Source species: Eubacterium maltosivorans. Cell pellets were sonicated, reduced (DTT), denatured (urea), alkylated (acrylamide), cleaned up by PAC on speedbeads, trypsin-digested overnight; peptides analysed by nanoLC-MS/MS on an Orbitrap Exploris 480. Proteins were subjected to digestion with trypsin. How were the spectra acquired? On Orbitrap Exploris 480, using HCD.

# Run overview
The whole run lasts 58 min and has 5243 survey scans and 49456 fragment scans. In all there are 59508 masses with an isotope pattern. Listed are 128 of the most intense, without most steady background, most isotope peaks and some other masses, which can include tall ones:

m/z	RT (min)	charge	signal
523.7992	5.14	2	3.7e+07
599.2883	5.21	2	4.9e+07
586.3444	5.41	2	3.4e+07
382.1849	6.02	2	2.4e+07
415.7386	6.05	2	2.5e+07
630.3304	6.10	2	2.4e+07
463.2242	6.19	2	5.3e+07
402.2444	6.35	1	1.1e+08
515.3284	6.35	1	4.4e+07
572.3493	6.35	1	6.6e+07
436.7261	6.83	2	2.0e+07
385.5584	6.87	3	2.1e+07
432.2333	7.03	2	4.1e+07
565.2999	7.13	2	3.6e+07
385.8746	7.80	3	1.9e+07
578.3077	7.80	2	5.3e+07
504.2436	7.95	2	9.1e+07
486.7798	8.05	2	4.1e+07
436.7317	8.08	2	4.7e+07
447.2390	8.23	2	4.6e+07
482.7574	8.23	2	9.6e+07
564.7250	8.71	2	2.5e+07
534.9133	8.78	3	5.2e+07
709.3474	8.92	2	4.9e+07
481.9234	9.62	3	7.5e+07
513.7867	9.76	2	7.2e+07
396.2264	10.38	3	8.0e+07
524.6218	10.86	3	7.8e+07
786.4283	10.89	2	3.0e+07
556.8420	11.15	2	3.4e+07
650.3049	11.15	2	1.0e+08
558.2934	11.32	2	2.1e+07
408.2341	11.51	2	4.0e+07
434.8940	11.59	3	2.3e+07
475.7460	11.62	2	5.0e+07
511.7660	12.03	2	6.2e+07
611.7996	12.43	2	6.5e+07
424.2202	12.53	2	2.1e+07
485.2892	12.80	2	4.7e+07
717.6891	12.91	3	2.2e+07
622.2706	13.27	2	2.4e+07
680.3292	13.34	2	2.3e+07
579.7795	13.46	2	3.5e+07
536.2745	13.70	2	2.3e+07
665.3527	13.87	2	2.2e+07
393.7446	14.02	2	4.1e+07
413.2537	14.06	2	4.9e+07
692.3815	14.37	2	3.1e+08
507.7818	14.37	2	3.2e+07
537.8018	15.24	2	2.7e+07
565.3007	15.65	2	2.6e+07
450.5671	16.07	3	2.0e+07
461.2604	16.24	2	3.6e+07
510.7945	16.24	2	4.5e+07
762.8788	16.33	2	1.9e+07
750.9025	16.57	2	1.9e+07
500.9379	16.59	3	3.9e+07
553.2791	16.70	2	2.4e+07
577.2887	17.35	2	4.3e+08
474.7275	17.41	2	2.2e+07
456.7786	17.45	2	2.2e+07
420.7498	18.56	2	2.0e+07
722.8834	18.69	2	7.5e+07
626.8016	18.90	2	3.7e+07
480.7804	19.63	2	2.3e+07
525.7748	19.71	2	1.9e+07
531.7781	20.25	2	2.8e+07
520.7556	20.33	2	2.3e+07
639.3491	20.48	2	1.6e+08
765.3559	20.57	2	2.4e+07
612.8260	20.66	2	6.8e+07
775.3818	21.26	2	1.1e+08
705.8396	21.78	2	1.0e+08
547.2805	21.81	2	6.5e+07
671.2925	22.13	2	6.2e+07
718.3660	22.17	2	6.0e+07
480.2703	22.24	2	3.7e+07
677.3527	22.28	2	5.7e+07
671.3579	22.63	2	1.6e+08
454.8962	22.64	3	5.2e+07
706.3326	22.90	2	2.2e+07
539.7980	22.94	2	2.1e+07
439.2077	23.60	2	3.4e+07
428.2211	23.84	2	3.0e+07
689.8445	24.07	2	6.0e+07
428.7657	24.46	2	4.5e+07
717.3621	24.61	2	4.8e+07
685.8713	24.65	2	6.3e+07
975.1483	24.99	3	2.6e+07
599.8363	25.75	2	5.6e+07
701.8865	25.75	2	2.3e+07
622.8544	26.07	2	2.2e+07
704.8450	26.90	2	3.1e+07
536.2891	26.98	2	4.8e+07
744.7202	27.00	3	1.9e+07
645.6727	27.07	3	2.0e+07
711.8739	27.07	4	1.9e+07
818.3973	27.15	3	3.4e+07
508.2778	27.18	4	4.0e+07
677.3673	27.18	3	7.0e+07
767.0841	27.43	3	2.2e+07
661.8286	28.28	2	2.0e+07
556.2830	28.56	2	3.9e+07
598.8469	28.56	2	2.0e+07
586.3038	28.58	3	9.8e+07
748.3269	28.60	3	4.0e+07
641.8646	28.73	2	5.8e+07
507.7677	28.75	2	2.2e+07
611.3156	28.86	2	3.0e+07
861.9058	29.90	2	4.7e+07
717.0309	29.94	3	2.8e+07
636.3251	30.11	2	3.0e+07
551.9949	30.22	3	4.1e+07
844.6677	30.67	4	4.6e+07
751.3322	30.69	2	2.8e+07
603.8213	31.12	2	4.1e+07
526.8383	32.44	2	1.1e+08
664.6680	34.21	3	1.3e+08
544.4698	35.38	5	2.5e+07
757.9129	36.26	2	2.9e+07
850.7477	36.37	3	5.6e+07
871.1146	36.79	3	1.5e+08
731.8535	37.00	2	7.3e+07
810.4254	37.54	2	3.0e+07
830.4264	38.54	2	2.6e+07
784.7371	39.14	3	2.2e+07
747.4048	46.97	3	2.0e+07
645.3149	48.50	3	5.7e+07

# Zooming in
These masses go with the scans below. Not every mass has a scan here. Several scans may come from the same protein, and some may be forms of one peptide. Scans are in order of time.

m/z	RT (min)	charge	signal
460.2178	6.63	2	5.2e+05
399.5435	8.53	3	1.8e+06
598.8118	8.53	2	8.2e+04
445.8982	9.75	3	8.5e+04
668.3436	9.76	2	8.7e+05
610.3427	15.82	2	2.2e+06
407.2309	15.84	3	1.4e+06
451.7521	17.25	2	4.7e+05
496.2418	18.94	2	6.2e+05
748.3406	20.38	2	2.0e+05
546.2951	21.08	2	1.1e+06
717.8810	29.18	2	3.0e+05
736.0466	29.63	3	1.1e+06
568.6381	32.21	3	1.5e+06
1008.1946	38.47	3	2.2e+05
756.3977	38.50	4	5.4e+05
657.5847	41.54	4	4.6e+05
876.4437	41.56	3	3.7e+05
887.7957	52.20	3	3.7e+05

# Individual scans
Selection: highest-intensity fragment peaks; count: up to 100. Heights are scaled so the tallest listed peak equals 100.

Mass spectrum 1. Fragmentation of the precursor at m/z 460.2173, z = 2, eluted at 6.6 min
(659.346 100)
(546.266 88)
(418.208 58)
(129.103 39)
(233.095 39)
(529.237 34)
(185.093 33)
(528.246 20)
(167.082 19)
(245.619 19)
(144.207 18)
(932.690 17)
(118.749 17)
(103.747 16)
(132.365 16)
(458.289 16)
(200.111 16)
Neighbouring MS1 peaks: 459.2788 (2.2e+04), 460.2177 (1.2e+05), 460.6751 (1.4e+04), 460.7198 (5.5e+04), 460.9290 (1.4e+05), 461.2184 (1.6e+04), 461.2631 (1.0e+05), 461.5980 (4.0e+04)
Likeliest peptide: EMLQQDR
Estimated probability: 0.98
Source protein: Chaperone protein HtpG (htpG, A0A4V1GM31)
Peak assignments: {"418.21": "y3", "546.27": "y4", "659.35": "y5", "528.25": "y4-H2O", "529.24": "y4-NH3", "233.10": "a2"}

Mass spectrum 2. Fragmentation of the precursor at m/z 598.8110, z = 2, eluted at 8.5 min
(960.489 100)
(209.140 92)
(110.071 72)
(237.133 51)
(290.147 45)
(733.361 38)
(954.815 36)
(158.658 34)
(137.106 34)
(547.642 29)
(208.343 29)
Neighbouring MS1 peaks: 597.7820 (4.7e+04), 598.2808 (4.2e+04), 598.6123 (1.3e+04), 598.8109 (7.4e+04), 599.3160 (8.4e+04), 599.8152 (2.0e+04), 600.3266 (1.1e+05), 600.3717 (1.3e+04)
Likeliest peptide: HVLNEDRWK
Estimated probability: 0.90
Source protein: 3-dehydroquinate dehydratase (aroD, A0A4P9CAX8)
Peak assignments: {"733.36": "y5", "960.49": "y7", "237.13": "b2", "209.14": "a2", "110.07": "immonium H"}

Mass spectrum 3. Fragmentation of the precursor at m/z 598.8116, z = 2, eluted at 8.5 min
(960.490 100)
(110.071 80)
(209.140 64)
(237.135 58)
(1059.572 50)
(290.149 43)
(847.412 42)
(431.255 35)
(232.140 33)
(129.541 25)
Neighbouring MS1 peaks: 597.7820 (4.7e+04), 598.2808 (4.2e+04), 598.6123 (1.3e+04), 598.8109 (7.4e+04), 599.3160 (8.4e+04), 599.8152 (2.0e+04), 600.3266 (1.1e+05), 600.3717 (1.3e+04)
Likeliest peptide: HVLNEDRWK
Estimated probability: 0.90
Source protein: 3-dehydroquinate dehydratase (aroD, A0A4P9CAX8)
Peak assignments: {"847.41": "y6", "960.49": "y7", "1059.57": "y8", "237.14": "b2", "209.14": "a2", "110.07": "immonium H"}

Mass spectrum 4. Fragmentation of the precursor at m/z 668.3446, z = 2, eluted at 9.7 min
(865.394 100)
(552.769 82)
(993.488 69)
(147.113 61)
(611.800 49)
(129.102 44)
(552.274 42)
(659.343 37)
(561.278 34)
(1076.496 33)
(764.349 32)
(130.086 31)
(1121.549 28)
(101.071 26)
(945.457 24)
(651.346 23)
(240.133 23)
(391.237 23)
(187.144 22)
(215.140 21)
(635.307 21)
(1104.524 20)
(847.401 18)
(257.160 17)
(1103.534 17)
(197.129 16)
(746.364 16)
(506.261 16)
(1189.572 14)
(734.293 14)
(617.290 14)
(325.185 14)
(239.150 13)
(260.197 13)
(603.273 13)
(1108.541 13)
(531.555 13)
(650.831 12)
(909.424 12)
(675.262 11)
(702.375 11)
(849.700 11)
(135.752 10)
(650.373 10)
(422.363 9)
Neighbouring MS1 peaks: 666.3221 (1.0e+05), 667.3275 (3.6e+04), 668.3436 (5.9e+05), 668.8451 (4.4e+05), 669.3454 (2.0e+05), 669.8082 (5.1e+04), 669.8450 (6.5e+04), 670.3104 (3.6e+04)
Likeliest peptide: LTQKTEEDMIK
Estimated probability: 0.99
Source protein: DNA-directed RNA polymerase subunit alpha (rpoA, A0A4P9CA72)
Peak assignments: {"147.11": "y1", "260.20": "y2", "391.24": "y3", "506.26": "y4", "635.31": "y5", "764.35": "y6", "865.39": "y7", "993.49": "y8", "1121.55": "y9", "561.28": "y9 2+", "611.80": "y10 2+", "215.14": "b2", "945.46": "b8", "1076.50": "b9", "1189.57": "b10", "129.10": "y1-H2O", "130.09": "y1-NH3", "617.29": "y5-H2O", "1103.53": "y9-H2O", "1104.52": "y9-NH3", "552.27": "y9-H2O 2+", "552.77": "y9-NH3 2+", "197.13": "b2-H2O", "325.19": "b3-H2O", "187.14": "a2", "659.34": "prec-H2O 2+", "257.16": "int(QK)", "101.07": "immonium Q"}

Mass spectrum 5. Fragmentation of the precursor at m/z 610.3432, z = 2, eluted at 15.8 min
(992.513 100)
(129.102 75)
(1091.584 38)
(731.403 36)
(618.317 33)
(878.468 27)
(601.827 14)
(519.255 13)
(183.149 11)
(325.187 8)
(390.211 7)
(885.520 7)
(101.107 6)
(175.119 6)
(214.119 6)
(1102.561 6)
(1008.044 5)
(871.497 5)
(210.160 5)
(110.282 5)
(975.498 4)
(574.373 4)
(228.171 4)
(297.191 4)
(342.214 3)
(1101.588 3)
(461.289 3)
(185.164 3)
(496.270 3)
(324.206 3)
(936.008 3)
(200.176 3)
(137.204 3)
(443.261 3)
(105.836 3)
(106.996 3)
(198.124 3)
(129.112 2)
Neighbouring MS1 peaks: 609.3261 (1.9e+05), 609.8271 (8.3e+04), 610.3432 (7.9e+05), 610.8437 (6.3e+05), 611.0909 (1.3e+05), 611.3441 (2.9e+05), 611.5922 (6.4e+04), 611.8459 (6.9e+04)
Likeliest peptide: KVNFLVENTR
Estimated probability: 0.99
Source protein: DNA-directed RNA polymerase subunit alpha (rpoA, A0A4P9CA72)
Peak assignments: {"175.12": "y1", "390.21": "y3", "519.26": "y4", "618.32": "y5", "731.40": "y6", "878.47": "y7", "992.51": "y8", "1091.58": "y9", "228.17": "b2", "342.21": "b3", "975.50": "y8-NH3", "210.16": "b2-H2O", "324.21": "b3-H2O", "325.19": "b3-NH3", "101.11": "a1", "200.18": "a2", "601.83": "prec-NH3 2+", "214.12": "int(VN)"}

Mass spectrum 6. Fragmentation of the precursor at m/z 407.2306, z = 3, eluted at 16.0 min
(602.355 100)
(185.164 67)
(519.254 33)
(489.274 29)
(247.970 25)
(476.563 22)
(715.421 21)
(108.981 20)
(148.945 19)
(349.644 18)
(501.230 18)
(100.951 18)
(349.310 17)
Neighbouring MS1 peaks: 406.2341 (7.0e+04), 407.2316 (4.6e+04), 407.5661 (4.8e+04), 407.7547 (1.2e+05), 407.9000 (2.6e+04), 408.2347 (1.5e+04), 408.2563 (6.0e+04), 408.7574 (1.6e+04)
Likeliest peptide: KVNFLVENTR
Estimated probability: 0.90
Source protein: DNA-directed RNA polymerase subunit alpha (rpoA, A0A4P9CA72)
Peak assignments: {"519.25": "y4", "489.27": "b4", "602.36": "b5"}

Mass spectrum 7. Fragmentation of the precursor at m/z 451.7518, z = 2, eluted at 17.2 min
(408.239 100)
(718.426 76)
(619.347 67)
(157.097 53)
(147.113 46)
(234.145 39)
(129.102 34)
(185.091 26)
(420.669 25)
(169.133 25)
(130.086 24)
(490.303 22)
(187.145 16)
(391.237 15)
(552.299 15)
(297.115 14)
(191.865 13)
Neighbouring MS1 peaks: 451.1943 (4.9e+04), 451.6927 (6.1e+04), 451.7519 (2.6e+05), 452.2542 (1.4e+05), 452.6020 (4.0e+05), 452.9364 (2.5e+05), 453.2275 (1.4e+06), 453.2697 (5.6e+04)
Likeliest peptide: SPVEVMIK
Estimated probability: 0.90
Source protein: Bifunctional NAD(P)H-hydrate repair enzyme (nnrE, A0A4P9C849)
Peak assignments: {"147.11": "y1", "391.24": "y3", "490.30": "y4", "619.35": "y5", "408.24": "y7 2+", "185.09": "b2", "129.10": "y1-H2O", "130.09": "y1-NH3", "157.10": "a2"}

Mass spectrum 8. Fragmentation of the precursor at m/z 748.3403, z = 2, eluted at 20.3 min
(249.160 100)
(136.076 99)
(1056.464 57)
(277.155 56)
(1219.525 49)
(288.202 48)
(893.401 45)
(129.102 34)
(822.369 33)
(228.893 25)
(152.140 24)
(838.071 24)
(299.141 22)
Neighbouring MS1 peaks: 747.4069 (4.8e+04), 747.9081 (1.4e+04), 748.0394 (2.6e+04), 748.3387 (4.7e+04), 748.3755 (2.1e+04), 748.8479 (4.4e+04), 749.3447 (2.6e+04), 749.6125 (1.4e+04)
Likeliest peptide: YIYYAC[+71.0371]GDSIEK
Estimated probability: 0.35
Other candidates: something unlisted - 0.65
Source protein: Chaperone protein HtpG (htpG, A0A4V1GM31), if the peptide is right
Peak assignments: {"822.37": "y7", "893.40": "y8", "1056.46": "y9", "1219.53": "y10", "277.16": "b2", "129.10": "y1-H2O", "249.16": "a2", "136.08": "immonium Y"}

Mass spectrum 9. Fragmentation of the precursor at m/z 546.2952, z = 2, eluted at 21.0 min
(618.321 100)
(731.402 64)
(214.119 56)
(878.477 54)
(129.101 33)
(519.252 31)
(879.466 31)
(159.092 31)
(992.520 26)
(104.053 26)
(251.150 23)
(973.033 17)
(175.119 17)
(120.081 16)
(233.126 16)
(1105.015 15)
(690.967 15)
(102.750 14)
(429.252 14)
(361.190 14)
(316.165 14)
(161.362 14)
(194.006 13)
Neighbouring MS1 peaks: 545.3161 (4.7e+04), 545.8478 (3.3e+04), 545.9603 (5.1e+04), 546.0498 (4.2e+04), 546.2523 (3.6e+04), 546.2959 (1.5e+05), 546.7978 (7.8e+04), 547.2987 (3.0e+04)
Compared with scan 5, this peptide measures about 128.10 Da lighter. Shared peaks include that scan's y1, y4, y5, y6, y7 and y8. Moved by the same mass: scan 5's b3 to 214.12 (b2 here).
Likeliest peptide: VNFLVENTR
Estimated probability: 0.99
Source protein: DNA-directed RNA polymerase subunit alpha (rpoA, A0A4P9CA72)
Peak assignments: {"175.12": "y1", "519.25": "y4", "618.32": "y5", "731.40": "y6", "878.48": "y7", "992.52": "y8", "214.12": "b2", "361.19": "b3", "120.08": "immonium F"}

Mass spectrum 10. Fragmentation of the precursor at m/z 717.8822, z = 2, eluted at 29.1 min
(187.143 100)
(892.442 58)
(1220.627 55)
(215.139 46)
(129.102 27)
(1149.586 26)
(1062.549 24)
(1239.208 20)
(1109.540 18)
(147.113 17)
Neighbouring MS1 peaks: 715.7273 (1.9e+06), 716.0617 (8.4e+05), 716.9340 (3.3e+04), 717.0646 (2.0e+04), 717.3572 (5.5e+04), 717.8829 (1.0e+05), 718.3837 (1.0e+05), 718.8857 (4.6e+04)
Likeliest peptide: TIASGISGIDLMEK
Estimated probability: 0.90
Source protein: Bifunctional NAD(P)H-hydrate repair enzyme (nnrE, A0A4P9C849)
Peak assignments: {"147.11": "y1", "892.44": "y8", "1062.55": "y10", "1149.59": "y11", "1220.63": "y12", "215.14": "b2", "129.10": "y1-H2O", "187.14": "a2"}

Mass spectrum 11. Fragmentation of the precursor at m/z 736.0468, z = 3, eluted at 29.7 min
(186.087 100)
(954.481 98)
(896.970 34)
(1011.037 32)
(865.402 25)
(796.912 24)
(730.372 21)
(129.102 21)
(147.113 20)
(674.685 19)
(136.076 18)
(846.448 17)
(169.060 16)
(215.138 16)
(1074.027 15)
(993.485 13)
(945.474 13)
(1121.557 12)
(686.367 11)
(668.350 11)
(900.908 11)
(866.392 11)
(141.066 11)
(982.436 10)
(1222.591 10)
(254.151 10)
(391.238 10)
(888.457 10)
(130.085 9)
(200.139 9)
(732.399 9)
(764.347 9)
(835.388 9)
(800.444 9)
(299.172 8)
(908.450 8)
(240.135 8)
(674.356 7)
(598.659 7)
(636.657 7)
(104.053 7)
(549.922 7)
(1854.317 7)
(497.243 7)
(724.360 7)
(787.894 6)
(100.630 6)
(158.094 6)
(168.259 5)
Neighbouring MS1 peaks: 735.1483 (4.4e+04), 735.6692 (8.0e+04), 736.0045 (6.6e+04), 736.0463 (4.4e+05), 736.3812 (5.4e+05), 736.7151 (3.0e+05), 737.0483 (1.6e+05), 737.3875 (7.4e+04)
Against scan 4, the neutral mass is about 870.44 Da heavier. Recurring here: scan 4's y1, y3, y6, y7, y8 and y9.
Likeliest peptide: ANIDTVEKLTQKTEEDMIK
Estimated probability: 0.99
Source protein: DNA-directed RNA polymerase subunit alpha (rpoA, A0A4P9CA72)
Peak assignments: {"147.11": "y1", "391.24": "y3", "764.35": "y6", "865.40": "y7", "993.49": "y8", "497.24": "y8 2+", "1121.56": "y9", "1222.59": "y10", "668.35": "y11 2+", "732.40": "y12 2+", "796.91": "y13 2+", "846.45": "y14 2+", "896.97": "y15 2+", "954.48": "y16 2+", "636.66": "y16 3+", "1011.04": "y17 2+", "674.36": "y17 3+", "186.09": "b2", "299.17": "b3", "908.45": "b16 2+", "129.10": "y1-H2O", "130.09": "y1-NH3", "787.89": "y13-H2O 2+", "888.46": "y15-NH3 2+", "945.47": "y16-H2O 2+", "169.06": "b2-NH3", "158.09": "a2", "730.37": "prec-NH3 3+", "215.14": "int(LT)", "104.05": "immonium M"}

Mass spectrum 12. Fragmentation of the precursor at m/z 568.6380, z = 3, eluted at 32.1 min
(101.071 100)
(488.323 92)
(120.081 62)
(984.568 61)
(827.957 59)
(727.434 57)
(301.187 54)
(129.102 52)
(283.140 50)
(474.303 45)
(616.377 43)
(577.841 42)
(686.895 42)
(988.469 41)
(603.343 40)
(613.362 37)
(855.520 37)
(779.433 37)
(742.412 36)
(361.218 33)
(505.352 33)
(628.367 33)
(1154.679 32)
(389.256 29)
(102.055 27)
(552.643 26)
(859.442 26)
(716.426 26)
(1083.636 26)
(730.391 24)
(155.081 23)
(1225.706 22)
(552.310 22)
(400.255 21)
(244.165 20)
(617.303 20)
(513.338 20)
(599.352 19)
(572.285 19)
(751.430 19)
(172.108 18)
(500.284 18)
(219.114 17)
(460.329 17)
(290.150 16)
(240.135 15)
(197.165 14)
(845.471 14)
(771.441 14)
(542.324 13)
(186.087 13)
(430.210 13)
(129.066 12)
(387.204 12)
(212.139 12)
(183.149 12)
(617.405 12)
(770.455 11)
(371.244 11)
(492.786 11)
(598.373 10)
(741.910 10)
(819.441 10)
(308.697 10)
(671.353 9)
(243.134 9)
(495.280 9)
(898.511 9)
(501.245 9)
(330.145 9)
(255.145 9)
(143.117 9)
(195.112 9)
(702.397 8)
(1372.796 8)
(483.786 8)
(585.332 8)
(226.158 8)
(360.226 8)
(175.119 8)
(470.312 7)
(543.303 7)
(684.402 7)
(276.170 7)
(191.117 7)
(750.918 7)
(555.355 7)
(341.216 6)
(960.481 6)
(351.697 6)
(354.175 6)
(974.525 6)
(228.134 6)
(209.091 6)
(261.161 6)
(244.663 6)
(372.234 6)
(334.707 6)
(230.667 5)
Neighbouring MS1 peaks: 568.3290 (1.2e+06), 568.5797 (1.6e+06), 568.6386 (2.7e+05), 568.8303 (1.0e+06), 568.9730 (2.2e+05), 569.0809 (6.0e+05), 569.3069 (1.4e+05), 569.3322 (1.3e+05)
Likeliest peptide: IREMSIEELELSVR
Estimated probability: 0.99
Source protein: DNA-directed RNA polymerase subunit alpha (rpoA, A0A4P9CA72)
Peak assignments: {"175.12": "y1", "361.22": "y3", "474.30": "y4", "603.34": "y5", "716.43": "y6", "845.47": "y7", "974.53": "y8", "617.30": "b5", "730.39": "b6", "859.44": "b7", "988.47": "b8", "172.11": "y3-H2O 2+", "585.33": "y5-H2O", "191.12": "b3-H2O 2+", "371.24": "a3", "702.40": "a6", "960.48": "a8", "102.06": "immonium E"}
Likely also present: KFLVQPGQFAAVEKVDIVGPK [z=4] - y2 244.17, b2 276.17, y3 301.19, b3 389.26, y4 400.26, b4 488.32, y5 513.34, b5 616.38, y6 628.37, y7 727.43, b7 770.46, b8 898.51, y9 984.57, y10 1083.64, y11 1154.68, y12 1225.71

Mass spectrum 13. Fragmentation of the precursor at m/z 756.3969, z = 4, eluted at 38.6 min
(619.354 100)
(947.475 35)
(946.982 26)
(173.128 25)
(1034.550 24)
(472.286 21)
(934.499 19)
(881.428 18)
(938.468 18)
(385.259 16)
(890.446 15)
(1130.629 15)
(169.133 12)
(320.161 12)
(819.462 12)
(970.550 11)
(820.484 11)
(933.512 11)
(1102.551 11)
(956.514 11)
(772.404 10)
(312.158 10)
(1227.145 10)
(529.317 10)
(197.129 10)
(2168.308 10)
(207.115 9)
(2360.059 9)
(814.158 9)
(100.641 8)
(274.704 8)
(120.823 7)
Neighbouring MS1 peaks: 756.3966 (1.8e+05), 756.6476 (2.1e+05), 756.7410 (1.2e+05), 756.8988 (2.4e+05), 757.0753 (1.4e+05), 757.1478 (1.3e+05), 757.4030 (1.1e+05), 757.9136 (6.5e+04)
Likeliest peptide: GYVASDKNKYPGMPIGTLPVDSIFSPIR
Estimated probability: 0.90
Source protein: DNA-directed RNA polymerase subunit alpha (rpoA, A0A4P9CA72)
Peak assignments: {"385.26": "y3", "472.29": "y4", "619.35": "y5", "819.46": "y7", "934.50": "y8", "1130.63": "y10", "320.16": "b3", "890.45": "b17 2+", "946.98": "b18 2+", "1102.55": "b21 2+", "881.43": "b17-H2O 2+", "938.47": "b18-NH3 2+", "169.13": "int(PV-CO)", "197.13": "int(PV)", "312.16": "int(PVD)"}

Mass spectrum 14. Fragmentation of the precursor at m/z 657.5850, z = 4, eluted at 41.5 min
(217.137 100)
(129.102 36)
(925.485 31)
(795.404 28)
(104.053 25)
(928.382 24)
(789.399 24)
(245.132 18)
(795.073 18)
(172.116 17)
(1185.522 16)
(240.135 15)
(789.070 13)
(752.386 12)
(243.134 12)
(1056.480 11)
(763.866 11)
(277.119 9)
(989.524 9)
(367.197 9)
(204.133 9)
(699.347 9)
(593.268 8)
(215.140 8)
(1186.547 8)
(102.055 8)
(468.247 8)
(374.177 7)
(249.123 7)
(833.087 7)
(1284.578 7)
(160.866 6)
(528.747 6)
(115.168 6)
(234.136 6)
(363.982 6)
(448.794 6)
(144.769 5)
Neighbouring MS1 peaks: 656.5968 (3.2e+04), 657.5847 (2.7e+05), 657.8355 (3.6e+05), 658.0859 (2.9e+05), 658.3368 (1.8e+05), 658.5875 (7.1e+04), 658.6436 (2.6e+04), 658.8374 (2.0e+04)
Likeliest peptide: MIEFEKPIIEIVEKSEDETYGK
Estimated probability: 0.99
Source protein: DNA-directed RNA polymerase subunit alpha (rpoA, A0A4P9CA72)
Peak assignments: {"204.13": "y2", "367.20": "y3", "468.25": "y4", "928.38": "y8", "1056.48": "y9", "528.75": "y9 2+", "1185.52": "y10", "593.27": "y10 2+", "1284.58": "y11", "699.35": "y12 2+", "763.87": "y13 2+", "925.49": "y16 2+", "989.52": "y17 2+", "795.07": "y20 3+", "245.13": "b2", "374.18": "b3", "129.10": "y1-H2O", "217.14": "a2", "215.14": "int(IE-CO)", "243.13": "int(IE)", "249.12": "int(EF-CO)", "277.12": "int(EF)", "102.06": "immonium E", "104.05": "immonium M", "795.40": "y20 3+ isotope"}

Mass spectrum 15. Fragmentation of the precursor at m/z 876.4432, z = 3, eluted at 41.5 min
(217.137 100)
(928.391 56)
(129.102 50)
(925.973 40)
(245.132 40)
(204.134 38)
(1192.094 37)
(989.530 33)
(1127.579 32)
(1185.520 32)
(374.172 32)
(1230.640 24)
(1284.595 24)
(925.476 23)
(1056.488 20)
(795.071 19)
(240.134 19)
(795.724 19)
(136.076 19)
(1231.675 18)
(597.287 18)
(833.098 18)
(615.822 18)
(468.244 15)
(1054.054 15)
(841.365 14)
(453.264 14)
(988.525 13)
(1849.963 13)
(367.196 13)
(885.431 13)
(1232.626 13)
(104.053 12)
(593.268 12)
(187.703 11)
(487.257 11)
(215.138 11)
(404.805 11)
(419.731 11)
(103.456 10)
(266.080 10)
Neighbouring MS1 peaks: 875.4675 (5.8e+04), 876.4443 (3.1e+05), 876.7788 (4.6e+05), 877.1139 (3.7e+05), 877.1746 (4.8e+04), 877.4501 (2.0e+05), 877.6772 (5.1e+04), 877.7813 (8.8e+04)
The same neutral mass as scan 14, at another charge and at about the same time. Shared peaks include that scan's y8, y9, y10, y10 2+, y11, y16 2+, y17 2+ and y20 3+.
Likeliest peptide: MIEFEKPIIEIVEKSEDETYGK
Estimated probability: 0.99
Source protein: DNA-directed RNA polymerase subunit alpha (rpoA, A0A4P9CA72)
Peak assignments: {"204.13": "y2", "367.20": "y3", "468.24": "y4", "597.29": "y5", "841.37": "y7", "928.39": "y8", "1056.49": "y9", "1185.52": "y10", "593.27": "y10 2+", "1284.60": "y11", "1849.96": "y16", "925.48": "y16 2+", "989.53": "y17 2+", "1054.05": "y18 2+", "1127.58": "y19 2+", "1192.09": "y20 2+", "795.07": "y20 3+", "245.13": "b2", "374.17": "b3", "988.53": "b8", "1230.64": "b10", "615.82": "b10 2+", "129.10": "y1-H2O", "217.14": "a2", "104.05": "immonium M", "136.08": "immonium Y", "925.97": "y16 2+ isotope"}

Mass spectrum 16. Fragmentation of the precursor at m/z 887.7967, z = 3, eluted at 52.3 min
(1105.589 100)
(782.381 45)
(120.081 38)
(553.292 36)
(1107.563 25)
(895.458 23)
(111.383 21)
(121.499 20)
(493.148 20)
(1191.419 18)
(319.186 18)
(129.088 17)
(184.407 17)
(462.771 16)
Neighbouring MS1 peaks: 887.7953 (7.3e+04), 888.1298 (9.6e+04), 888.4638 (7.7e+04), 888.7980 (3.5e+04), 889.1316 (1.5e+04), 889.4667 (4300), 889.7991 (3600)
Likeliest peptide: DLPQLSNLELFSQAPLIDLDTYR
Estimated probability: 0.60
Other candidates: something unlisted - 0.40
Source protein: Propanediol dehydratase medium subunit PduD (pduD, A0A4P9C8G2), if the peptide is right
Peak assignments: {"782.38": "y6", "895.46": "y7", "1105.59": "y9", "553.29": "y9 2+", "120.08": "immonium F"}

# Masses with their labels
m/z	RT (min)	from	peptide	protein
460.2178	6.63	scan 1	EMLQQDR	htpG
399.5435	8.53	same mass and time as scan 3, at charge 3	HVLNEDRWK	aroD
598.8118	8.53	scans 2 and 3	HVLNEDRWK	aroD
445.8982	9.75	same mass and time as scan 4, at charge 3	LTQKTEEDMIK	rpoA
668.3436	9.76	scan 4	LTQKTEEDMIK	rpoA
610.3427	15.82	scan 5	KVNFLVENTR	rpoA
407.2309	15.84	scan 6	KVNFLVENTR	rpoA
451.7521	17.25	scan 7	SPVEVMIK	nnrE
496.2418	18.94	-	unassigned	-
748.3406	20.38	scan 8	YIYYAC[+71.0371]GDSIEK (only a guess)	htpG, if the peptide is right
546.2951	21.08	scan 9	VNFLVENTR	rpoA
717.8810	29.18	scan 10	TIASGISGIDLMEK	nnrE
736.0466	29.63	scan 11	ANIDTVEKLTQKTEEDMIK	rpoA
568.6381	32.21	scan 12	IREMSIEELELSVR	rpoA
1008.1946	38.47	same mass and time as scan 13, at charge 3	GYVASDKNKYPGMPIGTLPVDSIFSPIR	rpoA
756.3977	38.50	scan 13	GYVASDKNKYPGMPIGTLPVDSIFSPIR	rpoA
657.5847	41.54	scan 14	MIEFEKPIIEIVEKSEDETYGK	rpoA
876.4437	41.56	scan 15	MIEFEKPIIEIVEKSEDETYGK	rpoA
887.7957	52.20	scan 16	DLPQLSNLELFSQAPLIDLDTYR (uncertain)	pduD, if the peptide is right

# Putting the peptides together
- Scans 4, 5, 6, 9, 11, 12, 13, 14 and 15: 7 peptides of DNA-directed RNA polymerase subunit alpha (rpoA, A0A4P9CA72). These scans cover residues 1-22, 147-184, 248-261 and 269-287 of its 319 residues.
- Scans 7 and 10: 2 peptides of Bifunctional NAD(P)H-hydrate repair enzyme (nnrE, A0A4P9C849). These scans cover residues 16-29 and 292-299 of its 498 residues.